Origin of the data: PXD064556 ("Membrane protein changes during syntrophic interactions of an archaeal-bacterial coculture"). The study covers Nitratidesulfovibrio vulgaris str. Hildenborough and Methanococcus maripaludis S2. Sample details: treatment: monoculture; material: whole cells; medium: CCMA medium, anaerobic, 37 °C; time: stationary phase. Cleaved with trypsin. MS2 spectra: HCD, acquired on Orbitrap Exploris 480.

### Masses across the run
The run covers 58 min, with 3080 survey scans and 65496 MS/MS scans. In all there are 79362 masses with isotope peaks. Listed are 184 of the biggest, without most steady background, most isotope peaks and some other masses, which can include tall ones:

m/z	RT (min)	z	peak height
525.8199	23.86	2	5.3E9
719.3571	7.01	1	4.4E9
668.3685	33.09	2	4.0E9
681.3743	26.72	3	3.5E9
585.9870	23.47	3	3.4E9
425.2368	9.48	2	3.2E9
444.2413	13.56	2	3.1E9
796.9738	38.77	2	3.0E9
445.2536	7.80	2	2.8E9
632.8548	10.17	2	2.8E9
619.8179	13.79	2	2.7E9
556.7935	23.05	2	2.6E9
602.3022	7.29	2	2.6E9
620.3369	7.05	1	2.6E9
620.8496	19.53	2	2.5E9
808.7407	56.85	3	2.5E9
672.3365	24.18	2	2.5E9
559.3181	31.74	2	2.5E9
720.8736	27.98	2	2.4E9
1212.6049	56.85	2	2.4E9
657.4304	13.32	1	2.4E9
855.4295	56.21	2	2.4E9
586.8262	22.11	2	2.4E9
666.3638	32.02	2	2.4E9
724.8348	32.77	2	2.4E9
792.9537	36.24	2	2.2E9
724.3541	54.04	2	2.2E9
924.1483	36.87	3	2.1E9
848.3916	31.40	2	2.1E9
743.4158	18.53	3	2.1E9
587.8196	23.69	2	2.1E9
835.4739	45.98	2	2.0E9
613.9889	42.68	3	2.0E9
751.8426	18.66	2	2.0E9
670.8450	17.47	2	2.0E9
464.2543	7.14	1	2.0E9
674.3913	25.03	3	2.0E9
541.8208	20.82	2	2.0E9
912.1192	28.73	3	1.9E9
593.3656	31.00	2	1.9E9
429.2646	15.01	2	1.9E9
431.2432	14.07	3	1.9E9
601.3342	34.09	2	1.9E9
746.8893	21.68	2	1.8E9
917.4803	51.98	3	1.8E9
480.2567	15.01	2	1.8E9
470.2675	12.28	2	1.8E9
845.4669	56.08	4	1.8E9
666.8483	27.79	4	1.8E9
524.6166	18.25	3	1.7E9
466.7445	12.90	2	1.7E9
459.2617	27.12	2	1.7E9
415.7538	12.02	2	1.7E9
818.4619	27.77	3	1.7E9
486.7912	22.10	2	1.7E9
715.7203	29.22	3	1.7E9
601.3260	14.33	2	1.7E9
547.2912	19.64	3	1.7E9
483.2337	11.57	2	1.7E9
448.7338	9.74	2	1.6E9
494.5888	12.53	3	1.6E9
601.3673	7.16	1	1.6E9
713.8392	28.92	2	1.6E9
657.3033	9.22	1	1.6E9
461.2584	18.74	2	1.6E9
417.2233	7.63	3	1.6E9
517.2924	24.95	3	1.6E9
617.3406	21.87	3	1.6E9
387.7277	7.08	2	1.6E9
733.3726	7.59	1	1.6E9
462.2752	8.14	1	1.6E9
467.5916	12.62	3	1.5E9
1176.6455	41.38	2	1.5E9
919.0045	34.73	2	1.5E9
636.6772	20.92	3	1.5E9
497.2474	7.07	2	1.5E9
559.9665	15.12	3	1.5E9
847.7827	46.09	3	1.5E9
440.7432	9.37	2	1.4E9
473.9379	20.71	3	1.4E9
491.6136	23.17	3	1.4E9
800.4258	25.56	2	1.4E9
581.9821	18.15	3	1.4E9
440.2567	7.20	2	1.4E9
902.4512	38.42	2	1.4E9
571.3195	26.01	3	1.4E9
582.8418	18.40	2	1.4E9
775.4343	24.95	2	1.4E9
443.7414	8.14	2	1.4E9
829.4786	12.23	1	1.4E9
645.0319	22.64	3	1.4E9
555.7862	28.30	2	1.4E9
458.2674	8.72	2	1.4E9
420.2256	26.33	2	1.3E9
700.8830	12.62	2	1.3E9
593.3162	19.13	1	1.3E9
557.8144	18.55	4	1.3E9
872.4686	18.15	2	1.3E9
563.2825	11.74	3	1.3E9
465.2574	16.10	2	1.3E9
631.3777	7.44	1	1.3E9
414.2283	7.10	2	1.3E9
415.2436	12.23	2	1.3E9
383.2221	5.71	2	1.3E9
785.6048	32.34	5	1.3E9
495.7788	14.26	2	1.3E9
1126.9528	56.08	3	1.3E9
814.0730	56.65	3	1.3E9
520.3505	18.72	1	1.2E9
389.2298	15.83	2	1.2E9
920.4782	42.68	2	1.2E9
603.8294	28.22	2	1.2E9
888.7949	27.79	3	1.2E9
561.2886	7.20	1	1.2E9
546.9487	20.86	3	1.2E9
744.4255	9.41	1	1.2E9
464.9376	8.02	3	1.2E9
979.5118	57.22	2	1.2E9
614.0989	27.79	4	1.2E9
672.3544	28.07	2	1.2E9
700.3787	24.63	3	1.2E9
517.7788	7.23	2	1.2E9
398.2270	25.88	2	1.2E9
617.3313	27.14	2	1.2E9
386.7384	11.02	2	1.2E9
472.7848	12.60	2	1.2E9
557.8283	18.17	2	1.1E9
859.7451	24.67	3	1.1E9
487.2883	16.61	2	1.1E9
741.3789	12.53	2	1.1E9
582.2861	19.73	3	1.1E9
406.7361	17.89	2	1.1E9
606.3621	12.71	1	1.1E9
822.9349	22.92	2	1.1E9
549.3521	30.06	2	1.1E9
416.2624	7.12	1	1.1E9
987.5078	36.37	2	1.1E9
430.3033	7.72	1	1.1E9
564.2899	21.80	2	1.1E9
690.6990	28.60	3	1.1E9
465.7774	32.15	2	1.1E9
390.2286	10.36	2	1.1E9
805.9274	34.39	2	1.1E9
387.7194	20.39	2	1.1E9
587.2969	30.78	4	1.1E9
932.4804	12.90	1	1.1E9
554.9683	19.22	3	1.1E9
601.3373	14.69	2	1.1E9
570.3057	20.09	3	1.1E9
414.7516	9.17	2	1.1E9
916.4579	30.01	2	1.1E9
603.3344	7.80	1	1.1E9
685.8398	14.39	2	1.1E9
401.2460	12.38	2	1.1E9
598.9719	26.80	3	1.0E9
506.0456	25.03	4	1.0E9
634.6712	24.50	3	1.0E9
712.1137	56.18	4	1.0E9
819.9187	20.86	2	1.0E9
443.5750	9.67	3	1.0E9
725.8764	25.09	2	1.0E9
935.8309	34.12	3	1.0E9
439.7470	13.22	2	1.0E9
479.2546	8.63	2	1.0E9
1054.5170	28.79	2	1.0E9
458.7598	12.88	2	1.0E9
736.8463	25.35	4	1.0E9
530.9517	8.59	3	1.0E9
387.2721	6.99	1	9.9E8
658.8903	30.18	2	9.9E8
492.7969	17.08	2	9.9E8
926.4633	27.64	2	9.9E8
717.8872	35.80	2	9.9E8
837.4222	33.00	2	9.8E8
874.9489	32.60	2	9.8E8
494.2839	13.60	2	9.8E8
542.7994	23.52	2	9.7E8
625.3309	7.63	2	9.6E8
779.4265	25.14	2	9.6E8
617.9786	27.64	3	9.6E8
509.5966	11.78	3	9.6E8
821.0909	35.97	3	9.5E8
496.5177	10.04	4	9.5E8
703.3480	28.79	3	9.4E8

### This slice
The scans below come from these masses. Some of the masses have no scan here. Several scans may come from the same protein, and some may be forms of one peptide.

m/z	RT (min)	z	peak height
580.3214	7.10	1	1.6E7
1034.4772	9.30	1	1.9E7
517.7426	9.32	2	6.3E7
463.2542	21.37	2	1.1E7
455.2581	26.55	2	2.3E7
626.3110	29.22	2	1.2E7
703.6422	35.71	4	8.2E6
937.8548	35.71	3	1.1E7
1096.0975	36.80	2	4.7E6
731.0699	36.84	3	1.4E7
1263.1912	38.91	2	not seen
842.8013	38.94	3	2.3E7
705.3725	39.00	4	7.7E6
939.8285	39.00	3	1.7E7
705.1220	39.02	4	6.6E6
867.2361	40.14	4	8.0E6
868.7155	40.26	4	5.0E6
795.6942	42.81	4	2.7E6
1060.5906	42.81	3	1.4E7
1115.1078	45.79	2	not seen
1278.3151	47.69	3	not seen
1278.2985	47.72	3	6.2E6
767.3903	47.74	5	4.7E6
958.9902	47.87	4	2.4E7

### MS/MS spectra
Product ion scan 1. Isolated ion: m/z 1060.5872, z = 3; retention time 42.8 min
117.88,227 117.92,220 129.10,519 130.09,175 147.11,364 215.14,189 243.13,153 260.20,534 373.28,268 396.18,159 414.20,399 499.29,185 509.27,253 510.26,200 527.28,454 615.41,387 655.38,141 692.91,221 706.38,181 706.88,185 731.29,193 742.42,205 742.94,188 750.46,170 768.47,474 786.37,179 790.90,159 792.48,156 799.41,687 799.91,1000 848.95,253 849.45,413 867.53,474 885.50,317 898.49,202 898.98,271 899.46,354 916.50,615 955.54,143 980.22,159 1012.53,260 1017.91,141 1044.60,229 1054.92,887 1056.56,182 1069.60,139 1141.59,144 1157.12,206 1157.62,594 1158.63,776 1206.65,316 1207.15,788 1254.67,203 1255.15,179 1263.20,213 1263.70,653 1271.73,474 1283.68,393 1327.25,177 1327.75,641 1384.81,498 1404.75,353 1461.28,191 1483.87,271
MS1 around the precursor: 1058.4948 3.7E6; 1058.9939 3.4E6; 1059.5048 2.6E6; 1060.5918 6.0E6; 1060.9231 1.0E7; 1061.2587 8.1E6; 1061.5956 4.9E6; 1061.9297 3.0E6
Peak assignments: 129.10 = y1-18; 130.09 = y1-17; 147.11 = y1; 215.14 = a2; 243.13 = b2; 260.20 = y2; 373.28 = y3; 396.18 = b4-18; 414.20 = b4; 499.29 = a5; 509.27 = b5-18; 510.26 = b5-17; 527.28 = b5; 615.41 = y5; 655.38 = b6; 692.91 = y12^2; 706.38 = b13^2; 706.88 = b13^2 iso1; 750.46 = b7-18; 768.47 = b7; 790.90 = b15-17^2; 799.41 = b15^2; 799.91 = b15^2 iso1; 848.95 = b16^2; 849.45 = b16^2 iso1; 867.53 = b8; 898.49 = b17^2; 916.50 = y8; 1044.60 = y9; 1054.92 = parent-17^3; 1069.60 = b10; 1157.12 = y21^2; 1158.63 = y10; 1206.65 = y22^2; 1207.15 = y22^2 iso1; 1254.67 = y23-17^2; 1263.20 = y23^2; 1271.73 = y11; 1327.25 = y24^2; 1384.81 = y12; 1483.87 = y13
Candidate peptides: {"ELGNIKIVSDNLDADVVLINKGEDLEILK": "99%"}
Source protein: 3-dehydroquinate synthase (aroB', Q6M1B0)

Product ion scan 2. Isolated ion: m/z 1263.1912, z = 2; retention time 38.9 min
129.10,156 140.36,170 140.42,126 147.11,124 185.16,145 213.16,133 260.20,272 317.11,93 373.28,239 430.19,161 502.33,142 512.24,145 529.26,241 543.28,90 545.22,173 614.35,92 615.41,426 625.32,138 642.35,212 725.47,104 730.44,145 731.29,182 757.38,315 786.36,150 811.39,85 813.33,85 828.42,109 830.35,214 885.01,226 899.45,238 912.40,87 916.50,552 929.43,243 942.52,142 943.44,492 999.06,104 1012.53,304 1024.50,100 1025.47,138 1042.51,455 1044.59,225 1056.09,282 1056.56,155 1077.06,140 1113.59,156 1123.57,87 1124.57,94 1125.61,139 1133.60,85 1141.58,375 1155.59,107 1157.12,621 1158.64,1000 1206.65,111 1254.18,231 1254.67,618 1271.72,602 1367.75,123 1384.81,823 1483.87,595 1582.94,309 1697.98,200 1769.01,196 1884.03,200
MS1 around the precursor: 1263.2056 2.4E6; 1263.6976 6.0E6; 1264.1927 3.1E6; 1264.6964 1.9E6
Compared with scan 1, this peptide measures about 654.37 Da lighter. Shared peaks include scan 1's y8, y9, y10, y11, y12, y13, y21^2 and y22^2. Moved by the same mass: that scan's b8 to 213.16 (b2 here).
Peak assignments: 129.10 = y1-18; 147.11 = y1; 185.16 = a2; 213.16 = b2; 260.20 = y2; 317.11 = internal-SDN; 373.28 = y3; 430.19 = internal-SDNL; 502.33 = y4; 512.24 = b5-17; 529.26 = b5; 614.35 = a6; 615.41 = y5; 625.32 = b6-17; 642.35 = b6; 730.44 = y6; 757.38 = b7; 811.39 = b8-17; 828.42 = b8; 885.01 = y16^2; 916.50 = y8; 942.52 = y17^2; 943.44 = b9; 999.06 = y18^2; 1012.53 = b19^2; 1024.50 = b10-18; 1025.47 = b10-17; 1042.51 = b10; 1044.59 = y9; 1056.09 = y19^2; 1077.06 = b20^2; 1113.59 = y20^2; 1123.57 = b11-18; 1124.57 = b11-18 iso1; 1133.60 = b21^2; 1141.58 = b11; 1157.12 = y21^2; 1158.64 = y10; 1206.65 = y22^2; 1254.18 = parent-18^2; 1254.67 = b12; 1271.72 = y11; 1367.75 = b13; 1384.81 = y12; 1483.87 = y13; 1582.94 = y14; 1697.98 = y15; 1769.01 = y16; 1884.03 = y17
Candidate peptides: {"IVSDNLDADVVLINKGEDLEILK": "99%"}
Source protein: 3-dehydroquinate synthase (aroB', Q6M1B0)

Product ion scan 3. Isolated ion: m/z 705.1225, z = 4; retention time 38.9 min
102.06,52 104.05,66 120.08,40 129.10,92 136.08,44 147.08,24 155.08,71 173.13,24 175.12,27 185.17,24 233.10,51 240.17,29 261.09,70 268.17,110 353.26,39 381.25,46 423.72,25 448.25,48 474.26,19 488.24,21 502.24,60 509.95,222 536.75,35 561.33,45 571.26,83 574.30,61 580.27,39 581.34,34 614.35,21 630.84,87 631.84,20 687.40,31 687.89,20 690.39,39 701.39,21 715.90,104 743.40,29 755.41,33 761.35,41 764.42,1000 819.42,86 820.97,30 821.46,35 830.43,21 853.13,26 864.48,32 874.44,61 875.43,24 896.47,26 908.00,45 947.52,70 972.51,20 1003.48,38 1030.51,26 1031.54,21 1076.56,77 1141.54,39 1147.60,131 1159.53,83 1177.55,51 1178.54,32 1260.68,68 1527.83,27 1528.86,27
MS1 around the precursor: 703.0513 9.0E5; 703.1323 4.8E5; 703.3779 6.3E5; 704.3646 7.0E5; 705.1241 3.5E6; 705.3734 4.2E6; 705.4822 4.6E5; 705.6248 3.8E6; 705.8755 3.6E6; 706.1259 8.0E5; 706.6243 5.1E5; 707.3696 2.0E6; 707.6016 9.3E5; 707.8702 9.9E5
Peak assignments: 102.06 = imm. E; 104.05 = imm. M; 155.08 = internal-PG; 175.12 = y1; 233.10 = a2; 261.09 = b2; 268.17 = internal-IPG; 381.25 = internal-IPGI; 448.25 = y4; 474.26 = y8^2; 502.24 = b9^2; 509.95 = y14^3; 536.75 = b10-18^2; 561.33 = y5; 574.30 = y10^2; 580.27 = b11-18^2; 630.84 = y11^2; 715.90 = y13^2; 755.41 = y14-18^2; 761.35 = b7; 764.42 = y14^2; 819.42 = y7; 820.97 = y15^2; 821.46 = y15^2 iso1; 853.13 = y24^3; 864.48 = y16^2; 874.44 = b8; 908.00 = y17^2; 947.52 = y8; 972.51 = y18^2; 1003.48 = b9; 1076.56 = y9; 1147.60 = y10; 1159.53 = b11-18; 1177.55 = b11; 1260.68 = y11; 1527.83 = y14
Candidate peptides: {"MESVKDALESSIPGIIAEKEEISSVR": "99%"}
Source protein: 3-dehydroquinate synthase (aroB', Q6M1B0)

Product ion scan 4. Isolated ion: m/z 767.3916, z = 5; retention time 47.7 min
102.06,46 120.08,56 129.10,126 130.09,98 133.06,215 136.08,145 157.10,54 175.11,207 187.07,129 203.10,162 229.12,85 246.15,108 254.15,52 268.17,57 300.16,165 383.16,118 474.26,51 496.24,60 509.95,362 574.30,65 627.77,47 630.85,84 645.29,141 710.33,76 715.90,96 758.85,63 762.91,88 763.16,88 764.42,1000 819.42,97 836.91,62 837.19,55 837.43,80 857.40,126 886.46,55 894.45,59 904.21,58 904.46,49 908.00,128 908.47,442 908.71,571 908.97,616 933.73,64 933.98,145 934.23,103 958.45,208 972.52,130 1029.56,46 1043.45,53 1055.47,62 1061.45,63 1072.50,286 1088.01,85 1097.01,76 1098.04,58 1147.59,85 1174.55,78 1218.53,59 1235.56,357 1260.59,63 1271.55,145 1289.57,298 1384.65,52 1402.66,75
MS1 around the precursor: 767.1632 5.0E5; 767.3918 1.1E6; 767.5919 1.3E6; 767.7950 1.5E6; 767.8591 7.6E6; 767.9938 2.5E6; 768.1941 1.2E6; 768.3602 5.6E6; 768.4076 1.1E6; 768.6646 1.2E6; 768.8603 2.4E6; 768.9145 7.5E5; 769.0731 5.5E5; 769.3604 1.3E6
Compared with scan 3, this peptide measures about 1015.46 Da heavier. The peaks in common include scan 3's y10, y10^2, y11^2, y13^2, y14^2, y14^3, y17^2 and y18^2.
Peak assignments: 102.06 = imm. E; 175.11 = a2; 203.10 = b2; 268.17 = internal-IPG; 300.16 = internal-DAL; 474.26 = y8^2; 509.95 = y14^3; 574.30 = y10^2; 630.85 = y11^2; 715.90 = y13^2; 764.42 = y14^2; 819.42 = y7; 908.00 = y17^2; 972.52 = y18^2; 1088.01 = b20-18^2; 1097.01 = b20^2; 1147.59 = y10
Candidate peptides: {"TTGNDLEERMESVKDALESSIPGIIAEKEEISSVR": "90%"}
Source protein: 3-dehydroquinate synthase (aroB', Q6M1B0)

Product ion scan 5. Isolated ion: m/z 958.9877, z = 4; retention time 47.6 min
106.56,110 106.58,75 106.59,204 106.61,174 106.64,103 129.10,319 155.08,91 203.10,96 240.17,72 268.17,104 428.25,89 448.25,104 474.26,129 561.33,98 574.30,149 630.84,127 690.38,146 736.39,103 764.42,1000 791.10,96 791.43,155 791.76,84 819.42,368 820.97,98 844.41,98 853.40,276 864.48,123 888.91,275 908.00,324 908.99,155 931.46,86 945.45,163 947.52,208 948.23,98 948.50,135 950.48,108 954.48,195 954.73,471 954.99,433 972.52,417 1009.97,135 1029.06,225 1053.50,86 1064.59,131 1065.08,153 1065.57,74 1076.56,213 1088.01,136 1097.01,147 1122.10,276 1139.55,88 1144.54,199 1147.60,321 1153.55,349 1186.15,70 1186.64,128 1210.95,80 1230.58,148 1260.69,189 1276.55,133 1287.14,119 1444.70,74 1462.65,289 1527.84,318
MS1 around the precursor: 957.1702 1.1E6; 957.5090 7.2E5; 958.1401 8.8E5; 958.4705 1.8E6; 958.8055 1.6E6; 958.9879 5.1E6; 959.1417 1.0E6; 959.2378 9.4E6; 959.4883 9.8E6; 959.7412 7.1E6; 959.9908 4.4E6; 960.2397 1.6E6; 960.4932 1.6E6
The same neutral mass as scan 4, in a different charge state and at about the same time. Recurring here: that scan's y7, y8^2, y10, y10^2, y11^2, y14^2, y17^2 and y18^2.
Peak assignments: 155.08 = internal-PG; 203.10 = b2; 268.17 = internal-IPG; 428.25 = internal-KDAL; 448.25 = y4; 474.26 = y8^2; 561.33 = y5; 574.30 = y10^2; 630.84 = y11^2; 690.38 = y6; 764.42 = y14^2; 791.10 = y22^3; 791.43 = y22^3 iso1; 819.42 = y7; 820.97 = y15^2; 853.40 = b15^2; 864.48 = y16^2; 888.91 = b16^2; 908.00 = y17^2; 945.45 = b17^2; 947.52 = y8; 954.48 = parent-18^4; 954.73 = parent-17^4; 954.99 = parent-17^4 iso1; 972.52 = y18^2; 1009.97 = b18^2; 1029.06 = y19^2; 1053.50 = b19^2; 1076.56 = y9; 1088.01 = b20-18^2; 1097.01 = b20^2; 1122.10 = y21^2; 1144.54 = b21-18^2; 1147.60 = y10; 1153.55 = b21^2; 1186.15 = y22^2; 1210.95 = y33^3; 1230.58 = b23^2; 1260.69 = y11; 1276.55 = b11; 1287.14 = b24^2; 1462.65 = b13; 1527.84 = y14
Candidate peptides: {"TTGNDLEERMESVKDALESSIPGIIAEKEEISSVR": "99%"}
Source protein: 3-dehydroquinate synthase (aroB', Q6M1B0)

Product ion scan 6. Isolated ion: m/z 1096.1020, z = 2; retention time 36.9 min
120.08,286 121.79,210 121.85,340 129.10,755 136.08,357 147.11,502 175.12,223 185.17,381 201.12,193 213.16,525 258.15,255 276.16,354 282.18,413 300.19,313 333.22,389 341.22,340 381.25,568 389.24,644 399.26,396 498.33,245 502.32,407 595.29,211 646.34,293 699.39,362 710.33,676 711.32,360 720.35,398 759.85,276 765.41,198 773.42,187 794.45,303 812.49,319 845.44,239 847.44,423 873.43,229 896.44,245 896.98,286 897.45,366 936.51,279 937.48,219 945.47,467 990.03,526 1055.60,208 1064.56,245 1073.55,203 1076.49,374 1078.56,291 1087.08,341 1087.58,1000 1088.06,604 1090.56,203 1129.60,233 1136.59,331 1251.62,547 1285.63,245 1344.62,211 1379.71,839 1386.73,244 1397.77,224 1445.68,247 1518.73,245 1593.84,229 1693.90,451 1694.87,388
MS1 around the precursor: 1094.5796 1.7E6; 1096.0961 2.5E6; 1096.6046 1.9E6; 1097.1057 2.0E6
Peak assignments: 129.10 = y1-18; 136.08 = imm. Y; 147.11 = y1; 185.17 = a2; 201.12 = internal-VT; 213.16 = b2; 258.15 = y2-18; 276.16 = y2; 282.18 = b3-18; 300.19 = b3; 381.25 = b4-18; 389.24 = y3; 399.26 = b4; 498.33 = b5; 502.32 = y4; 699.39 = b14^2; 812.49 = b8; 845.44 = b16^2; 847.44 = y15^2; 896.98 = y16^2; 936.51 = y8; 990.03 = y18^2; 1087.08 = parent-18^2; 1087.58 = parent-17^2; 1136.59 = y10; 1251.62 = y11; 1379.71 = y12; 1397.77 = b14
Candidate peptides: {"IVSVVTNVKDAEAAYEILEK": "50%", "LVSVVTNVKDAEAAYEILEK": "50%"}
The sequence fits with Ile and with Leu.
Source protein: 3-dehydroquinate synthase (aroB', Q6M1B0)

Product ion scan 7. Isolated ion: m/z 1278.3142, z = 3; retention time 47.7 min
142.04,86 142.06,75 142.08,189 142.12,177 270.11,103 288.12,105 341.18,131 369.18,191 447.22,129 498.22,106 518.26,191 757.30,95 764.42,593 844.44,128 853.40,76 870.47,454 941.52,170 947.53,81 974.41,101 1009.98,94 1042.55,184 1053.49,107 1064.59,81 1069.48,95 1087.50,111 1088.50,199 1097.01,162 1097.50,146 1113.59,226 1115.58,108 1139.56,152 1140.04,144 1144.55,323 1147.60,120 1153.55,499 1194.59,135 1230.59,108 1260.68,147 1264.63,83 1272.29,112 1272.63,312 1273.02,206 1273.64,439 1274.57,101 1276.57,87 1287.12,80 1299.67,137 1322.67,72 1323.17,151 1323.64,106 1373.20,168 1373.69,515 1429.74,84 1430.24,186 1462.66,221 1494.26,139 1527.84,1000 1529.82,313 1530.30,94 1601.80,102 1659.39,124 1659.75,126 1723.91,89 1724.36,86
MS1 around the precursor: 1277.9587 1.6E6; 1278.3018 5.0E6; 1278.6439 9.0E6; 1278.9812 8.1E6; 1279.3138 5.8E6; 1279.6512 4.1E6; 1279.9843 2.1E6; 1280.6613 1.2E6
Same neutral mass as scan 4, in a different charge state and at about the same time. Recurring here: that scan's b20^2, y10 and y14^2.
Peak assignments: 764.42 = y14^2; 853.40 = b15^2; 947.53 = y8; 1009.98 = b18^2; 1053.49 = b19^2; 1064.59 = y20^2; 1088.50 = b20-17^2; 1097.01 = b20^2; 1113.59 = y21-17^2; 1144.55 = b21-18^2; 1147.60 = y10; 1153.55 = b21^2; 1230.59 = b23^2; 1260.68 = y11; 1272.29 = parent-18^3; 1272.63 = parent-17^3; 1276.57 = b11; 1287.12 = b24^2; 1462.66 = b13; 1527.84 = y14
Candidate peptides: {"TTGNDLEERMESVKDALESSIPGIIAEKEEISSVR": "90%"}
Source protein: 3-dehydroquinate synthase (aroB', Q6M1B0)
Further peaks fit a co-eluting peptide: EGTVEDGSAQITVSASAESDEIKDLWATAPAAIAGQDK [z=3] - 288.12 = b3; 447.22 = y4; 518.26 = y5; 870.47 = y9; 941.52 = y10; 974.41 = b10; 1042.55 = y11; 1087.50 = b11; 1299.67 = y13

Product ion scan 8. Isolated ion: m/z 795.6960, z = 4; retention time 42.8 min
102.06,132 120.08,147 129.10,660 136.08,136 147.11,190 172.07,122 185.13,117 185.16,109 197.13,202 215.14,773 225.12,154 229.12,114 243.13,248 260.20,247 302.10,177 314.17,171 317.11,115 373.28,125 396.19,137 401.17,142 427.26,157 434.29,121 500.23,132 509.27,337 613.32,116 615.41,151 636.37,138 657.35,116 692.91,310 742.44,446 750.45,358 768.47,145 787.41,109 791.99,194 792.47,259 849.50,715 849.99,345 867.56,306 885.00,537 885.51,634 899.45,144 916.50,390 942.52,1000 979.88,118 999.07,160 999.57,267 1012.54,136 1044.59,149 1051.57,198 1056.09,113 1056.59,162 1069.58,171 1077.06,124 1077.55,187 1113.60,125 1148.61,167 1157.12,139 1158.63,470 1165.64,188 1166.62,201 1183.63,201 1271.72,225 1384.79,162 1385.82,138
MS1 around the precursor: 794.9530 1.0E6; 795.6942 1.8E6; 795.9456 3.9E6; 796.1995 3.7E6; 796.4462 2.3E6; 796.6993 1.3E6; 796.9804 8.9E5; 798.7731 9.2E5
Same neutral mass as scan 1, at another charge and at about the same time. Shared peaks include that scan's y5, y8, y9, y10, y11, y12, y12^2 and y21^2.
Peak assignments: 102.06 = a1; 129.10 = y1-18; 147.11 = y1; 172.07 = internal-GN; 215.14 = a2; 225.12 = b2-18; 229.12 = internal-LD; 243.13 = b2; 260.20 = y2; 302.10 = internal-DAD; 314.17 = internal-DVV; 317.11 = internal-SDN; 373.28 = y3; 396.19 = b4-18; 401.17 = internal-DADV; 427.26 = internal-DVVL; 509.27 = b5-18; 615.41 = y5; 636.37 = y11^2; 692.91 = y12^2; 742.44 = y13^2; 750.45 = b7-18; 768.47 = b7; 791.99 = y14^2; 885.00 = y16^2; 885.51 = y16^2 iso1; 916.50 = y8; 942.52 = y17^2; 979.88 = y27^3; 999.07 = y18^2; 999.57 = y18^2 iso1; 1044.59 = y9; 1051.57 = b10-18; 1056.09 = y19^2; 1056.59 = y19^2 iso1; 1069.58 = b10; 1113.60 = y20^2; 1148.61 = y21-17^2; 1157.12 = y21^2; 1158.63 = y10; 1165.64 = b11-18; 1166.62 = b11-17; 1183.63 = b11; 1271.72 = y11; 1384.79 = y12
Candidate peptides: {"ELGNIKIVSDNLDADVVLINKGEDLEILK": "99%"}
Source protein: 3-dehydroquinate synthase (aroB', Q6M1B0)

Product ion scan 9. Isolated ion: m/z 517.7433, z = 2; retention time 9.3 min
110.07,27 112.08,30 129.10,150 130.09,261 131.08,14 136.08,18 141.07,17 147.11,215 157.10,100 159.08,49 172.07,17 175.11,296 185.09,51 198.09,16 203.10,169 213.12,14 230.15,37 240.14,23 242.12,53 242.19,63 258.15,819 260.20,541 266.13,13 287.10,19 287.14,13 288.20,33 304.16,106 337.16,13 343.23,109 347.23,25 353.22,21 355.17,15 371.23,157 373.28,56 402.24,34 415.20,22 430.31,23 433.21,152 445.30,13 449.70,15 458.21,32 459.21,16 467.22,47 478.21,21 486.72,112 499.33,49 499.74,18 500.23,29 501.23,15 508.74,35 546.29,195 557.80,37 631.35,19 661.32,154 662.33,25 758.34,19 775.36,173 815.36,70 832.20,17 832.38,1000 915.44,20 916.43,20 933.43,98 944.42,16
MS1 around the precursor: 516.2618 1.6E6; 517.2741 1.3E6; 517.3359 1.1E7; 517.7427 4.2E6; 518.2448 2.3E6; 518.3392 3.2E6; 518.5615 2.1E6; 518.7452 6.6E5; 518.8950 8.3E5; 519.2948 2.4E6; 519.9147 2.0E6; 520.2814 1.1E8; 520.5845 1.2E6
Peak assignments: 131.08 = internal-TG-28; 141.07 = internal-TG-18; 159.08 = internal-TG; 172.07 = internal-GN; 175.11 = a2; 185.09 = b2-18; 203.10 = b2; 242.12 = b3-18; 287.10 = internal-GND; 287.14 = y2-17; 304.16 = y2; 415.20 = y3-18; 433.21 = y3; 458.21 = y8-18^2; 467.22 = y8^2; 508.74 = parent-18^2; 546.29 = y4; 661.32 = y5; 775.36 = y6; 815.36 = y7-17; 832.38 = y7; 933.43 = y8
Candidate peptides: {"TTGNDLEER": "99%"}
Source protein: 3-dehydroquinate synthase (aroB', Q6M1B0)

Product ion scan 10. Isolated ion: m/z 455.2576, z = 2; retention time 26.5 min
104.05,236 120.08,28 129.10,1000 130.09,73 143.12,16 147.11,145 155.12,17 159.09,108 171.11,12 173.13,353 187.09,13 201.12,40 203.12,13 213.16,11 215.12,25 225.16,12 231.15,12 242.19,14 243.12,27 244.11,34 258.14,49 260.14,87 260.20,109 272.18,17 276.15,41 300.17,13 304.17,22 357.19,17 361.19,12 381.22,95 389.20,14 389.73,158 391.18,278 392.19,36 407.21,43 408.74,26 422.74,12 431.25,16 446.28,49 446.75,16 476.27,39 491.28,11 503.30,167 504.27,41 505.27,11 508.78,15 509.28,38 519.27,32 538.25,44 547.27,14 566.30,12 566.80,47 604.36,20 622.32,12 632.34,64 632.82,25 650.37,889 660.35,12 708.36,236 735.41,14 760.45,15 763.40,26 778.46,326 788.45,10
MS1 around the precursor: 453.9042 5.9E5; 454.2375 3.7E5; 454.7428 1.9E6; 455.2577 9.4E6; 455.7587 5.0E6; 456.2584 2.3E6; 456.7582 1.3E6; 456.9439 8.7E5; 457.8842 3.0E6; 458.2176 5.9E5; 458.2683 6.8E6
Peak assignments: 104.05 = imm. M; 120.08 = imm. F; 129.10 = y1-18; 130.09 = y1-17; 147.11 = y1; 159.09 = imm. W; 242.19 = y2-18; 243.12 = b2-17; 244.11 = internal-GW; 260.14 = b2; 260.20 = y2; 272.18 = internal-WI-28; 300.17 = internal-WI; 357.19 = internal-GWI; 381.22 = y6-17^2; 389.20 = b3-18; 389.73 = y6^2; 391.18 = internal-FGW; 407.21 = b3; 446.28 = y3; 446.75 = parent-17^2; 503.30 = y4; 519.27 = internal-KFGW; 650.37 = y5; 735.41 = a6; 763.40 = b6; 778.46 = y6
Candidate peptides: {"MKFGWIK": "99%"}
Source protein: 3-dehydroquinate synthase (aroB', Q6M1B0)

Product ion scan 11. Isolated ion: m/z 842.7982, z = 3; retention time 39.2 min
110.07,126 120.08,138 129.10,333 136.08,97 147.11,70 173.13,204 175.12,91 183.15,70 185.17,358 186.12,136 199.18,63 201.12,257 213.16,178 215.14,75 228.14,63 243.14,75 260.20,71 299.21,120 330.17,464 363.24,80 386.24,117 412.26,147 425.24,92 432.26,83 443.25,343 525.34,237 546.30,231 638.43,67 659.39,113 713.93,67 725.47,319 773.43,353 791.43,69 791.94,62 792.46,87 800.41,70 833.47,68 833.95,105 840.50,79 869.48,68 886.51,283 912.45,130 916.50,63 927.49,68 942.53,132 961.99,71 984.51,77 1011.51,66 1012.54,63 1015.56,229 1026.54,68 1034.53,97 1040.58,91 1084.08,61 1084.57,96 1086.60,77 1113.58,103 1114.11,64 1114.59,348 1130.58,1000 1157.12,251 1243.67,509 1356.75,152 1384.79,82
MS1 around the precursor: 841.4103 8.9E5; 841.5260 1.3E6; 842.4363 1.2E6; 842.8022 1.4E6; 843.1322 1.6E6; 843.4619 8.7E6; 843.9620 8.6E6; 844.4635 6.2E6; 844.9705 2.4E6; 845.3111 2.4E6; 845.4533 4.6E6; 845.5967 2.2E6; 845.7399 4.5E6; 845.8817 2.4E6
Peak assignments: 129.10 = y1-18; 147.11 = y1; 185.17 = a2; 213.16 = b2; 260.20 = y2; 833.95 = b16^2; 840.50 = y15-18^2; 916.50 = y8; 942.53 = y17^2; 1012.54 = b19^2; 1113.58 = y20^2; 1157.12 = y21^2; 1384.79 = y12
Candidate peptides: {"IVSDNLDADVVLINKGEDLEILK at M+1": "90%"}
Source protein: 3-dehydroquinate synthase (aroB', Q6M1B0)

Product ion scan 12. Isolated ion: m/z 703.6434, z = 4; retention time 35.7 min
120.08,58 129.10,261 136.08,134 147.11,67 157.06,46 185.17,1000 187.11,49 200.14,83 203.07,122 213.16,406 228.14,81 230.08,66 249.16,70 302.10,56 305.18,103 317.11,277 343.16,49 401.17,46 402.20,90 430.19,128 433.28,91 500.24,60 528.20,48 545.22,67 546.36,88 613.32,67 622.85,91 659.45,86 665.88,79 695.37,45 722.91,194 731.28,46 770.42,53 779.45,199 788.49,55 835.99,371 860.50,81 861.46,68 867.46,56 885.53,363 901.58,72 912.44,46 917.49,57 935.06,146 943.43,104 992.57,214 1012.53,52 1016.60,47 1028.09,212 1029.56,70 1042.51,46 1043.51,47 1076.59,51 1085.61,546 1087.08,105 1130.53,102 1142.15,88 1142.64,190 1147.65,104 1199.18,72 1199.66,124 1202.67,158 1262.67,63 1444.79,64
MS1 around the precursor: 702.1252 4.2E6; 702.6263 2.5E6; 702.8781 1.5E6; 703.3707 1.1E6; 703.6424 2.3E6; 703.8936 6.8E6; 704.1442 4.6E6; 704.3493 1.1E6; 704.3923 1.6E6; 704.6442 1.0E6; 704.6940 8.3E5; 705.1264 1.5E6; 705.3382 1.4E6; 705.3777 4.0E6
Relative to scan 2, the neutral mass is about 286.18 Da heavier. Shared peaks include that scan's b2, b9, b10, b19^2 and y1. Moved by the same mass: scan 2's y3 to 659.45 (y6 here), y4 to 788.49 (y7 here), y5 to 901.58 (y8 here), y6 to 1016.60 (y9 here), y8 to 1202.67 (y11 here).
Peak assignments: 129.10 = y1-18; 147.11 = y1; 185.17 = a2; 187.11 = internal-VS; 200.14 = y2-18; 203.07 = internal-SD; 213.16 = b2; 228.14 = internal-NL; 230.08 = internal-DN; 302.10 = internal-DAD; 305.18 = y3; 317.11 = internal-SDN; 343.16 = internal-DNL; 401.17 = internal-DADV; 430.19 = internal-SDNL; 433.28 = y4; 546.36 = y5; 659.45 = y6; 665.88 = y12^2; 722.91 = y13^2; 779.45 = y14^2; 788.49 = y7; 835.99 = y15^2; 885.53 = y16^2; 901.58 = y8; 935.06 = y17^2; 943.43 = b9; 992.57 = y18^2; 1012.53 = b19^2; 1016.60 = y9; 1028.09 = y19^2; 1042.51 = b10; 1043.51 = b10 iso1; 1076.59 = y20-18^2; 1085.61 = y20^2; 1142.15 = y21^2; 1199.18 = y22^2; 1202.67 = y11; 1444.79 = y13
Candidate peptides: {"IVSDNLDADVVLINKGEDLEILKSAK": "99%"}
Source protein: 3-dehydroquinate synthase (aroB', Q6M1B0)

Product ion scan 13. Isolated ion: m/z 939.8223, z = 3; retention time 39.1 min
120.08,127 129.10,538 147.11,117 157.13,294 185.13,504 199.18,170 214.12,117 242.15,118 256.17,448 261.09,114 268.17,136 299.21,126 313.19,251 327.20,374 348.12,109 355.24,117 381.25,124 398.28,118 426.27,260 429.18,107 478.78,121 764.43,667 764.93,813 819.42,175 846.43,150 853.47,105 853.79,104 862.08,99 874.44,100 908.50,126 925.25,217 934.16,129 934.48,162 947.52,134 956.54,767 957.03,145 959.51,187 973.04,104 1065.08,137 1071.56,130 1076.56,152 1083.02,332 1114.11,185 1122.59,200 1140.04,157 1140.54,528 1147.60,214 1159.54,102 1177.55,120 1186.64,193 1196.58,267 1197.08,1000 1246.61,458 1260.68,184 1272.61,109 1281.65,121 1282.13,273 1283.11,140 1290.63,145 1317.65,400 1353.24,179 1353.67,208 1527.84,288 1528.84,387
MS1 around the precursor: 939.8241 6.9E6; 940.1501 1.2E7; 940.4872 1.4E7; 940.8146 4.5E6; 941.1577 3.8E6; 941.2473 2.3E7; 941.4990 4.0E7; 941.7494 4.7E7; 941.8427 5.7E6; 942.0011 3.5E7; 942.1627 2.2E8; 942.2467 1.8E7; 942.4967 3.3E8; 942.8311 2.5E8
Same neutral mass as scan 3, at another charge and at about the same time. Recurring here: that scan's b11, y7, y8, y9, y10, y11, y14 and y14^2.
Peak assignments: 261.09 = b2; 348.12 = b3; 429.18 = b4-18; 764.43 = y14^2; 764.93 = y14^2 iso1; 819.42 = y7; 874.44 = b8; 934.16 = parent-17^3; 947.52 = y8; 1076.56 = y9; 1147.60 = y10; 1159.54 = b11-18; 1177.55 = b11; 1260.68 = y11; 1272.61 = b12-18; 1290.63 = b12; 1527.84 = y14; 1528.84 = y14 iso1
Candidate peptides: {"MESVKDALESSIPGIIAEKEEISSVR": "90%"}
Source protein: 3-dehydroquinate synthase (aroB', Q6M1B0)

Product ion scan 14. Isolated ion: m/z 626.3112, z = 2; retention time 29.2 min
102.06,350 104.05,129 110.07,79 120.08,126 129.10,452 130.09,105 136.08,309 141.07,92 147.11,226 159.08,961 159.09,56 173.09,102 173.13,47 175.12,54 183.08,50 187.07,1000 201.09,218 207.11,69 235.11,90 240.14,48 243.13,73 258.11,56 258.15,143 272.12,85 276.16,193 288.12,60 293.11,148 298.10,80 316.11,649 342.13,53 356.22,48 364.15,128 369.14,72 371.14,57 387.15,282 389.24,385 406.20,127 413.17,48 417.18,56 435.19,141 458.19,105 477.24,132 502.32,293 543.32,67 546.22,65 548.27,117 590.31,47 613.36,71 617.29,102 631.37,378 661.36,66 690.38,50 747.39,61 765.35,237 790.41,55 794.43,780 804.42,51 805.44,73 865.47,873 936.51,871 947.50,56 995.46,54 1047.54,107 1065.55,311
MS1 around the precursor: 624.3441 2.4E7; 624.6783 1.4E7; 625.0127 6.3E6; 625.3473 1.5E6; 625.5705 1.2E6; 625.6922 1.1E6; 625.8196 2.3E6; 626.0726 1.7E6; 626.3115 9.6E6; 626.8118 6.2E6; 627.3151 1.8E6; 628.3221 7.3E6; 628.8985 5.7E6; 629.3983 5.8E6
Peak assignments: 102.06 = imm. E; 129.10 = y1-18; 130.09 = y1-17; 136.08 = imm. Y; 147.11 = y1; 159.08 = a2; 173.09 = internal-AE-28; 183.08 = internal-AE-18; 187.07 = b2; 201.09 = internal-AE; 207.11 = internal-AY-28; 235.11 = internal-AY; 243.13 = internal-EI; 258.15 = y2-18; 272.12 = internal-AEA; 276.16 = y2; 288.12 = a3; 293.11 = internal-YE; 298.10 = b3-18; 316.11 = b3; 356.22 = internal-EIL; 364.15 = internal-AYE; 369.14 = b4-18; 387.15 = b4; 389.24 = y3; 406.20 = internal-YEI; 435.19 = internal-EAAY; 458.19 = b5; 477.24 = internal-AYEI; 502.32 = y4; 613.36 = y5-18; 631.37 = y5; 794.43 = y6; 865.47 = y7; 936.51 = y8; 1047.54 = y9-18; 1065.55 = y9
Candidate peptides: {"DAEAAYEILEK": "99%"}
Source protein: 3-dehydroquinate synthase (aroB', Q6M1B0)

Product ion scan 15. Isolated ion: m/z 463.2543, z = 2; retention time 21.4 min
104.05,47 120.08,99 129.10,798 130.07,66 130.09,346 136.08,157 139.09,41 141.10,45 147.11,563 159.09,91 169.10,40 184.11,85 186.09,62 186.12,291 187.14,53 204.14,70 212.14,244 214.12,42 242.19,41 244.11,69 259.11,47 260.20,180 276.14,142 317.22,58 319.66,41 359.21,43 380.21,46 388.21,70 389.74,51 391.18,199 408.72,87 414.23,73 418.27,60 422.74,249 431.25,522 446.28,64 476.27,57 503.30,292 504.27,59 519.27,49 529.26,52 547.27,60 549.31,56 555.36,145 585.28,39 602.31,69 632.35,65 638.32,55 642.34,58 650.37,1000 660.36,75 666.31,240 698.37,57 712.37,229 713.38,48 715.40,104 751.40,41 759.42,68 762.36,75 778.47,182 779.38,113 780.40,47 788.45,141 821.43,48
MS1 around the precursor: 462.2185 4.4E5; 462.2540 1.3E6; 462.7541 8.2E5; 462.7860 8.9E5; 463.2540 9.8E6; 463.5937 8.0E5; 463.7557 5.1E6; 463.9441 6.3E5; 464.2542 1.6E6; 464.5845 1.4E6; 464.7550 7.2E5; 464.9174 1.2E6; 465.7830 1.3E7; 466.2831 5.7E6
Against scan 10, the neutral mass is about 15.99 Da heavier. Recurring here: scan 10's y1, y2, y3, y4, y5, y6 and y6^2. Shifted by that mass: that scan's b2 to 276.14.
Peak assignments: 104.05 = imm. M; 120.08 = imm. F; 129.10 = y1-18; 130.09 = y1-17; 147.11 = y1; 159.09 = imm. W; 212.14 = b2-64; 242.19 = y2-18; 244.11 = internal-GW; 259.11 = b2-17; 260.20 = y2; 276.14 = b2; 359.21 = b3-64; 389.74 = y6^2; 391.18 = internal-FGW; 431.25 = parent-64^2; 446.28 = y3; 503.30 = y4; 504.27 = internal-FGWI; 602.31 = b5-64; 638.32 = a5; 650.37 = y5; 666.31 = b5; 715.40 = b6-64; 762.36 = b6-17; 778.47 = y6
Candidate peptides: {"M(ox)KFGWIK": "99%"}
Source protein: 3-dehydroquinate synthase (aroB', Q6M1B0)

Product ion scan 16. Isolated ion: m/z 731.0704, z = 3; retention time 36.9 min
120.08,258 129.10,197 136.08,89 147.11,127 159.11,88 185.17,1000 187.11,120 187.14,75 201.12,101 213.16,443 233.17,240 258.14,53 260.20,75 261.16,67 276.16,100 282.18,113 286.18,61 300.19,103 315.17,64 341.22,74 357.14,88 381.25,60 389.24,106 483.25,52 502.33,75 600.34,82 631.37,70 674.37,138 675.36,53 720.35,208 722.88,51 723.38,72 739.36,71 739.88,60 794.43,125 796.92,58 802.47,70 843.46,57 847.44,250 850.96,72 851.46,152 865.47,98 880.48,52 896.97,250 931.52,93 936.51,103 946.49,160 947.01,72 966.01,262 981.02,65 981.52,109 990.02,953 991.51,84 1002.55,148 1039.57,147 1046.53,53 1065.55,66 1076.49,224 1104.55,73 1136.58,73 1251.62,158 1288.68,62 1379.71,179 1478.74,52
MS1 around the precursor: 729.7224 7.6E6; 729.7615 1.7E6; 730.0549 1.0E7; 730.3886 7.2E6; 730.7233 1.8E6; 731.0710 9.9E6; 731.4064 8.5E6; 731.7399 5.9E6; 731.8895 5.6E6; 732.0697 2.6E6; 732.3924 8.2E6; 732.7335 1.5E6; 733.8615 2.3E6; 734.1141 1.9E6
Peak assignments: 129.10 = y1-18; 136.08 = imm. Y; 147.11 = y1; 159.11 = internal-VS-28; 185.17 = a2; 187.11 = internal-VS; 201.12 = internal-VT; 213.16 = b2; 258.14 = y2-18; 276.16 = y2; 282.18 = b3-18; 286.18 = internal-VSV; 300.19 = b3; 315.17 = internal-VTN; 381.25 = b4-18; 389.24 = y3; 502.33 = y4; 631.37 = y5; 794.43 = y6; 796.92 = y14^2; 847.44 = y15^2; 865.47 = y7; 896.97 = y16^2; 936.51 = y8; 981.02 = y18-18^2; 981.52 = y18-17^2; 990.02 = y18^2; 1039.57 = y19^2; 1065.55 = y9; 1136.58 = y10; 1251.62 = y11; 1379.71 = y12
Candidate peptides: {"IVSVVTNVKDAEAAYEILEK": "50%", "LVSVVTNVKDAEAAYEILEK": "50%"}
The sequence fits with Ile and with Leu.
Source protein: 3-dehydroquinate synthase (aroB', Q6M1B0)

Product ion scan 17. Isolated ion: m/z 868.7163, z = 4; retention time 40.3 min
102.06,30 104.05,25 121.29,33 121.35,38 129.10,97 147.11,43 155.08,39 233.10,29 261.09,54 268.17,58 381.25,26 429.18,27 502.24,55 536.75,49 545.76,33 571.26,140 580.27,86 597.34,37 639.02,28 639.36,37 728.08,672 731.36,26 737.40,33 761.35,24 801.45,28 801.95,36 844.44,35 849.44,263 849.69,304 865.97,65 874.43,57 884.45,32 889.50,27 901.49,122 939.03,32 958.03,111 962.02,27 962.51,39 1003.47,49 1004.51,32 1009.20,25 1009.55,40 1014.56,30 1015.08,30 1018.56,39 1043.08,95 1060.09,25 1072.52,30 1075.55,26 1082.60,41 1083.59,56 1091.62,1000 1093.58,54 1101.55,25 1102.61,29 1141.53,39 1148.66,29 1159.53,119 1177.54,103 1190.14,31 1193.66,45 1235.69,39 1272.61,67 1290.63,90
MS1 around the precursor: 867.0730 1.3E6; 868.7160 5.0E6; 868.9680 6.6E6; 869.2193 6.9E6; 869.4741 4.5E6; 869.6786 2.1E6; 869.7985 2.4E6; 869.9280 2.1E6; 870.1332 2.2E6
Compared with scan 3, the neutral mass is about 654.38 Da heavier. Recurring here: that scan's b2, b7, b8, b9, b9^2 and b11. Shifted by that mass, divided by the ion's charge: that scan's y4 to 1102.61 (y10 here), y8^2 to 801.45 (y14^2 here), y10^2 to 901.49 (y16^2 here), y11^2 to 958.03 (y17^2 here), y13^2 to 1043.08 (y19^2 here).
Peak assignments: 102.06 = imm. E; 104.05 = imm. M; 129.10 = y1-18; 147.11 = y1; 155.08 = internal-PG; 233.10 = a2; 261.09 = b2; 268.17 = internal-IPG; 381.25 = internal-IPGI; 429.18 = b4-18; 502.24 = b9^2; 536.75 = b10-18^2; 545.76 = b10^2; 580.27 = b11-18^2; 639.02 = y17^3; 639.36 = y17^3 iso1; 728.08 = y20^3; 737.40 = y13^2; 761.35 = b7; 801.45 = y14^2; 801.95 = y14^2 iso1; 865.97 = y15^2; 874.43 = b8; 901.49 = y16^2; 958.03 = y17^2; 1003.47 = b9; 1014.56 = y18^2; 1043.08 = y19^2; 1082.60 = y20-18^2; 1091.62 = y20^2; 1102.61 = y10; 1159.53 = b11-18; 1177.54 = b11; 1272.61 = b12-18; 1290.63 = b12
Candidate peptides: {"MESVKDALESSIPGIIAEKEEISSVRELGNIK": "99%"}
Source protein: 3-dehydroquinate synthase (aroB', Q6M1B0)

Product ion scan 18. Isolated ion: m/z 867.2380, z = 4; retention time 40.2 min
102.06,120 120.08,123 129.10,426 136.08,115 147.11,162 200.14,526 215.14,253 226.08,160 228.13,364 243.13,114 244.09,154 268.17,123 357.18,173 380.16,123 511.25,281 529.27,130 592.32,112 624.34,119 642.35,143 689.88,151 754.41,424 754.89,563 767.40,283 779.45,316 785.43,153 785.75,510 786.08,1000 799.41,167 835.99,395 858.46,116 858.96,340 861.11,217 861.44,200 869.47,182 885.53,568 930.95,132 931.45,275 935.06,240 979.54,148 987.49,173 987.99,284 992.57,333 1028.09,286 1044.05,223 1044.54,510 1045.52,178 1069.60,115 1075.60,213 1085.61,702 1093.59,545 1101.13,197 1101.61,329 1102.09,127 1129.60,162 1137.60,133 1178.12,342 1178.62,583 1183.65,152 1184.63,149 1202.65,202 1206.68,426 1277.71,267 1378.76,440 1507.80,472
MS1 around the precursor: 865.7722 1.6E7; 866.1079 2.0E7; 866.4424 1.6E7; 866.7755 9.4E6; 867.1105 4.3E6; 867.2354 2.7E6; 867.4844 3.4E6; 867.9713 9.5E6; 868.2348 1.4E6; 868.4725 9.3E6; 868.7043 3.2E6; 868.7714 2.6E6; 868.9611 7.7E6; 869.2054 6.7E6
Against scan 8, this peptide measures about 286.17 Da heavier. Recurring here: that scan's b2, b10 and y1. Moved by the same mass, divided by the ion's charge: scan 8's y11^2 to 779.45 (y14^2 here), y12^2 to 835.99 (y15^2 here), y13^2 to 885.53 (y16^2 here), y14^2 to 935.06 (y17^2 here), y16^2 to 1028.09 (y19^2 here).
Peak assignments: 102.06 = a1; 129.10 = y1-18; 147.11 = y1; 200.14 = y2-18; 215.14 = a2; 243.13 = b2; 592.32 = b11^2; 779.45 = y14^2; 799.41 = b15^2; 835.99 = y15^2; 885.53 = y16^2; 935.06 = y17^2; 992.57 = y18^2; 1028.09 = y19^2; 1069.60 = b10; 1085.61 = y20^2
Candidate peptides: {"ELGNIKIVSDNLDADVVLINKGEDLEILKSAK": "90%"}
Source protein: 3-dehydroquinate synthase (aroB', Q6M1B0)

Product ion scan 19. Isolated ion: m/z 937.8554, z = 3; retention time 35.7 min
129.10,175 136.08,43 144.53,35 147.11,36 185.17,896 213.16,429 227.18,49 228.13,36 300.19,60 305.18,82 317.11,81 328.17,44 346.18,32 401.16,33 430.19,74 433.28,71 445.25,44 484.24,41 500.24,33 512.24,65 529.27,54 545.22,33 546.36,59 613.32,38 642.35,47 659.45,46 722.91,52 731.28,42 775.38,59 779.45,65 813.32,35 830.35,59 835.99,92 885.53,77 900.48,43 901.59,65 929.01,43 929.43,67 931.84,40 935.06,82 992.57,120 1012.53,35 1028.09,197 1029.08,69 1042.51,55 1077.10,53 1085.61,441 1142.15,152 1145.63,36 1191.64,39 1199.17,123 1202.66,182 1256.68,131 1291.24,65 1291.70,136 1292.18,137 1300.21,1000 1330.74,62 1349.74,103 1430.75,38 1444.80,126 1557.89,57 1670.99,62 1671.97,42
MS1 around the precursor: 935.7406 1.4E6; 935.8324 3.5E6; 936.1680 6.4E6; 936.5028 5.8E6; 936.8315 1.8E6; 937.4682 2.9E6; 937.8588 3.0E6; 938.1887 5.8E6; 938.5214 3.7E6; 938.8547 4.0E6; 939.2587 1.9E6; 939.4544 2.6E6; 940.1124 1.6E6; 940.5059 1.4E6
The same neutral mass as scan 12, at another charge and at about the same time. The peaks in common include that scan's y15^2, y16^2, y17^2, y18^2, y19^2, y20^2, y21^2 and y22^2.
Peak assignments: 129.10 = y1-18; 147.11 = y1; 185.17 = a2; 213.16 = b2; 227.18 = internal-LI; 228.13 = internal-NL; 300.19 = b3; 305.18 = y3; 317.11 = internal-SDN; 401.16 = internal-DADV; 430.19 = internal-SDNL; 433.28 = y4; 512.24 = b5-17; 529.27 = b5; 546.36 = y5; 642.35 = b6; 659.45 = y6; 722.91 = y13^2; 779.45 = y14^2; 835.99 = y15^2; 885.53 = y16^2; 901.59 = y8; 931.84 = parent-18^3; 935.06 = y17^2; 992.57 = y18^2; 1012.53 = b19^2; 1028.09 = y19^2; 1042.51 = b10; 1077.10 = y20-17^2; 1085.61 = y20^2; 1142.15 = y21^2; 1145.63 = y10; 1199.17 = y22^2; 1202.66 = y11; 1256.68 = y23^2; 1291.70 = y24-17^2; 1300.21 = y24^2; 1330.74 = y12; 1349.74 = y25^2; 1444.80 = y13; 1557.89 = y14; 1670.99 = y15
Candidate peptides: {"IVSDNLDADVVLINKGEDLEILKSAK": "99%"}
Source protein: 3-dehydroquinate synthase (aroB', Q6M1B0)

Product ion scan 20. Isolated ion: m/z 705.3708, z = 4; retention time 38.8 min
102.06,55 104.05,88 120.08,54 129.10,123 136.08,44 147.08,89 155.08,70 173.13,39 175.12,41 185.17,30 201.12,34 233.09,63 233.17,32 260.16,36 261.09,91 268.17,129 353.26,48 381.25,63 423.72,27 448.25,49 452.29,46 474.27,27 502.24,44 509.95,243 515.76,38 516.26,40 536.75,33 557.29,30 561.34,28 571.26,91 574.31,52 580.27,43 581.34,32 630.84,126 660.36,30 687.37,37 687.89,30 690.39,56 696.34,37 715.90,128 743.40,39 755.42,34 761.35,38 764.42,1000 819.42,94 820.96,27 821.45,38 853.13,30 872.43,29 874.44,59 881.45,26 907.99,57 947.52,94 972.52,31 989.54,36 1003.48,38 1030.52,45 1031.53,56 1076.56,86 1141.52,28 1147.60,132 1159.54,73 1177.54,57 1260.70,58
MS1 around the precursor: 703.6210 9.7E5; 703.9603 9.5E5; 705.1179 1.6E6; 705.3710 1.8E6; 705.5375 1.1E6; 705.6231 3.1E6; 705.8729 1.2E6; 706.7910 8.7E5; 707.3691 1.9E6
Peak assignments: 102.06 = imm. E; 104.05 = imm. M; 155.08 = internal-PG; 173.13 = internal-SI-28; 175.12 = y1; 201.12 = internal-SI; 233.09 = a2; 261.09 = b2; 268.17 = internal-IPG; 381.25 = internal-IPGI; 448.25 = y4; 452.29 = internal-PGIIA; 474.27 = y8^2; 502.24 = b9^2; 509.95 = y14^3; 536.75 = b10-18^2; 561.34 = y5; 574.31 = y10^2; 580.27 = b11-18^2; 630.84 = y11^2; 690.39 = y6; 715.90 = y13^2; 755.42 = y14-18^2; 761.35 = b7; 764.42 = y14^2; 819.42 = y7; 820.96 = y15^2; 821.45 = y15^2 iso1; 853.13 = y24^3; 874.44 = b8; 907.99 = y17^2; 947.52 = y8; 972.52 = y18^2; 1003.48 = b9; 1076.56 = y9; 1147.60 = y10; 1159.54 = b11-18; 1177.54 = b11; 1260.70 = y11
Candidate peptides: {"MESVKDALESSIPGIIAEKEEISSVR at M+1": "99%"}
Source protein: 3-dehydroquinate synthase (aroB', Q6M1B0)

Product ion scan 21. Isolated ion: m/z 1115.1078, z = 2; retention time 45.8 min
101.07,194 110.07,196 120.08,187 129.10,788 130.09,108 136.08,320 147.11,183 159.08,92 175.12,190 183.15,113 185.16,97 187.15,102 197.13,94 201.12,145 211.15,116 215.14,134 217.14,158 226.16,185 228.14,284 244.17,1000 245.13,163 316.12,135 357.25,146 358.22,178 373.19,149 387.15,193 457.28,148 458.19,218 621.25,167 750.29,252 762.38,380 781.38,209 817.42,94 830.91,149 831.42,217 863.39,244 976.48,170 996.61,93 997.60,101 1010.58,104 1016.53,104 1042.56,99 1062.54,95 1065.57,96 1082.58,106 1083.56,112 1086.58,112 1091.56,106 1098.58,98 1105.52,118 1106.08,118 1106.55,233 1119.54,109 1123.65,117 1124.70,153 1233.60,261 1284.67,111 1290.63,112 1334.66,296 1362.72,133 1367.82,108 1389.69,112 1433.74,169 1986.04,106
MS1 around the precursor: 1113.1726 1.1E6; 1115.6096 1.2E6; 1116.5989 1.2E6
Compared with scan 14, this peptide measures about 977.59 Da heavier. Shared peaks include scan 14's b3, b4, b5 and y1.
Peak assignments: 129.10 = y1-18; 130.09 = y1-17; 136.08 = imm. Y; 147.11 = y1; 159.08 = a2; 183.15 = internal-IP-28; 211.15 = internal-IP; 226.16 = y2-18; 244.17 = y2; 316.12 = b3; 357.25 = y3; 387.15 = b4; 458.19 = b5; 621.25 = b6; 750.29 = b7; 781.38 = b15^2; 830.91 = b16^2; 831.42 = b16^2 iso1; 863.39 = b8; 976.48 = b9; 996.61 = y10; 1105.52 = b10; 1106.08 = parent-18^2; 1124.70 = y11; 1233.60 = b11; 1290.63 = b12; 1389.69 = b13; 1986.04 = b19
Candidate peptides: {"DAEAAYEILEKGVDGVVLIPK": "99%"}
Source protein: 3-dehydroquinate synthase (aroB', Q6M1B0)

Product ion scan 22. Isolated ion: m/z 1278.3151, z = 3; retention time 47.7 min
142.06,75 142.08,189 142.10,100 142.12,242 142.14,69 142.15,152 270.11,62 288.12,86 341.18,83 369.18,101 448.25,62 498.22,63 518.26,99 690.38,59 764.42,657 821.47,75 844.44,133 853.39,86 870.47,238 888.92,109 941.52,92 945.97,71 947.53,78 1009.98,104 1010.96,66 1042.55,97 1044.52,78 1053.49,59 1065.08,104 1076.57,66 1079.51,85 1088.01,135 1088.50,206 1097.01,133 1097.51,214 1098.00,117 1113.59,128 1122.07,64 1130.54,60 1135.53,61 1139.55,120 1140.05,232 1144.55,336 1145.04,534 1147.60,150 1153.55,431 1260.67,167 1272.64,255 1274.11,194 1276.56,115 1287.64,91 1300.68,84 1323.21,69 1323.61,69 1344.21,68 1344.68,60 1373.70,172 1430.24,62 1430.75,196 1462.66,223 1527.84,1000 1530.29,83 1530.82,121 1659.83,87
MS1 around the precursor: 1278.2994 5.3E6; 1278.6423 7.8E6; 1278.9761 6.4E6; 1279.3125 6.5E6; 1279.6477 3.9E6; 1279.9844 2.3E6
The same neutral mass as scan 5, at another charge and at about the same time. Shared peaks include scan 5's y4, y6, y8, y9, y10, y11, y14 and y14^2.
Peak assignments: 448.25 = y4; 690.38 = y6; 764.42 = y14^2; 853.39 = b15^2; 888.92 = b16^2; 947.53 = y8; 1009.98 = b18^2; 1053.49 = b19^2; 1076.57 = y9; 1088.01 = b20-18^2; 1088.50 = b20-17^2; 1097.01 = b20^2; 1097.51 = b20^2 iso1; 1113.59 = y21-17^2; 1144.55 = b21-18^2; 1145.04 = b21-17^2; 1147.60 = y10; 1153.55 = b21^2; 1260.67 = y11; 1272.64 = parent-17^3; 1276.56 = b11; 1462.66 = b13; 1527.84 = y14
Candidate peptides: {"TTGNDLEERMESVKDALESSIPGIIAEKEEISSVR": "90%"}
Source protein: 3-dehydroquinate synthase (aroB', Q6M1B0)
Further peaks fit a co-eluting peptide: EGTVEDGSAQITVSASAESDEIKDLWATAPAAIAGQDK [z=3] - 288.12 = b3; 518.26 = y5; 870.47 = y9; 941.52 = y10; 1042.55 = y11

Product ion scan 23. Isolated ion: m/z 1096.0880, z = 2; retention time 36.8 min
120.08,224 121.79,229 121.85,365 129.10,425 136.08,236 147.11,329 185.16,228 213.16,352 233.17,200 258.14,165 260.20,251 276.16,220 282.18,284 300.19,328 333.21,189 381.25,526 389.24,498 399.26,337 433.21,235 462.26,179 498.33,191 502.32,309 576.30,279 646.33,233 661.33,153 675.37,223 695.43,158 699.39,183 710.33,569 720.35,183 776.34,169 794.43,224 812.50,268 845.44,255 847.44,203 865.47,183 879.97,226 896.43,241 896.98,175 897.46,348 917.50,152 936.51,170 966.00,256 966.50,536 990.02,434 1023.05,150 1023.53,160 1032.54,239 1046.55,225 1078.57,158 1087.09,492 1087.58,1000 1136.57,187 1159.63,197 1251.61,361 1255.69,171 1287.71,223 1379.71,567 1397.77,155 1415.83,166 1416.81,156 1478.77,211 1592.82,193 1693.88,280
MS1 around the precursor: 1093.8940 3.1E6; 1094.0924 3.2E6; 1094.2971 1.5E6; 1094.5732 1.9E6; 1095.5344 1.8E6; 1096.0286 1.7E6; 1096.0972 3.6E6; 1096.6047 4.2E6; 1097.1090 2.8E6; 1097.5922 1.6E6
Peak assignments: 129.10 = y1-18; 136.08 = imm. Y; 147.11 = y1; 185.16 = a2; 213.16 = b2; 258.14 = y2-18; 276.16 = y2; 282.18 = b3-18; 300.19 = b3; 381.25 = b4-18; 389.24 = y3; 399.26 = b4; 498.33 = b5; 502.32 = y4; 699.39 = b14^2; 794.43 = y6; 812.50 = b8; 845.44 = b16^2; 847.44 = y15^2; 865.47 = y7; 896.98 = y16^2; 936.51 = y8; 990.02 = y18^2; 1023.05 = b19^2; 1087.09 = parent-18^2; 1087.58 = parent-17^2; 1136.57 = y10; 1251.61 = y11; 1255.69 = b12; 1379.71 = y12; 1397.77 = b14; 1478.77 = y13; 1592.82 = y14; 1693.88 = y15
Candidate peptides: {"IVSVVTNVKDAEAAYEILEK": "45%", "LVSVVTNVKDAEAAYEILEK": "45%"}
The sequence fits with Ile and with Leu.
Source protein: 3-dehydroquinate synthase (aroB', Q6M1B0)

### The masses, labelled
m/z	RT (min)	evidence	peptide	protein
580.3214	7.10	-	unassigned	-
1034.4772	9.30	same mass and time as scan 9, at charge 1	TTGNDLEER	aroB'
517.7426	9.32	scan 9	TTGNDLEER	aroB'
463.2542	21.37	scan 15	M(ox)KFGWIK	aroB'
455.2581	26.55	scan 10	MKFGWIK	aroB'
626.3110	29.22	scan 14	DAEAAYEILEK	aroB'
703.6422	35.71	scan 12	IVSDNLDADVVLINKGEDLEILKSAK	aroB'
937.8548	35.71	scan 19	IVSDNLDADVVLINKGEDLEILKSAK	aroB'
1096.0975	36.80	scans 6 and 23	IVSVVTNVKDAEAAYEILEK (I or L uncertain)	aroB'
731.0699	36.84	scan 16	IVSVVTNVKDAEAAYEILEK (I or L uncertain)	aroB'
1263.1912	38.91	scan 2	IVSDNLDADVVLINKGEDLEILK	aroB'
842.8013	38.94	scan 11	IVSDNLDADVVLINKGEDLEILK at M+1	aroB'
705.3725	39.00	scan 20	MESVKDALESSIPGIIAEKEEISSVR at M+1	aroB'
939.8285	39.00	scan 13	MESVKDALESSIPGIIAEKEEISSVR	aroB'
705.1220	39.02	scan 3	MESVKDALESSIPGIIAEKEEISSVR	aroB'
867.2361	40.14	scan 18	ELGNIKIVSDNLDADVVLINKGEDLEILKSAK	aroB'
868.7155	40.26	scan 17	MESVKDALESSIPGIIAEKEEISSVRELGNIK	aroB'
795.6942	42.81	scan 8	ELGNIKIVSDNLDADVVLINKGEDLEILK	aroB'
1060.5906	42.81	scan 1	ELGNIKIVSDNLDADVVLINKGEDLEILK	aroB'
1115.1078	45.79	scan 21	DAEAAYEILEKGVDGVVLIPK	aroB'
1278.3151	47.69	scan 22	TTGNDLEERMESVKDALESSIPGIIAEKEEISSVR	aroB'
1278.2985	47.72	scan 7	TTGNDLEERMESVKDALESSIPGIIAEKEEISSVR	aroB'
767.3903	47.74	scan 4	TTGNDLEERMESVKDALESSIPGIIAEKEEISSVR	aroB'
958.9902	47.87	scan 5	TTGNDLEERMESVKDALESSIPGIIAEKEEISSVR	aroB'

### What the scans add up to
- Scans 1, 2, 3, 4, 5, 6, 7, 8, 9, 10, 11, 12, 13, 14, 15, 16, 17, 18, 19, 20, 21, 22 and 23: 12 peptides of 3-dehydroquinate synthase (aroB', Q6M1B0). These scans cover residues 1-74 and 133-162 of its 361 residues.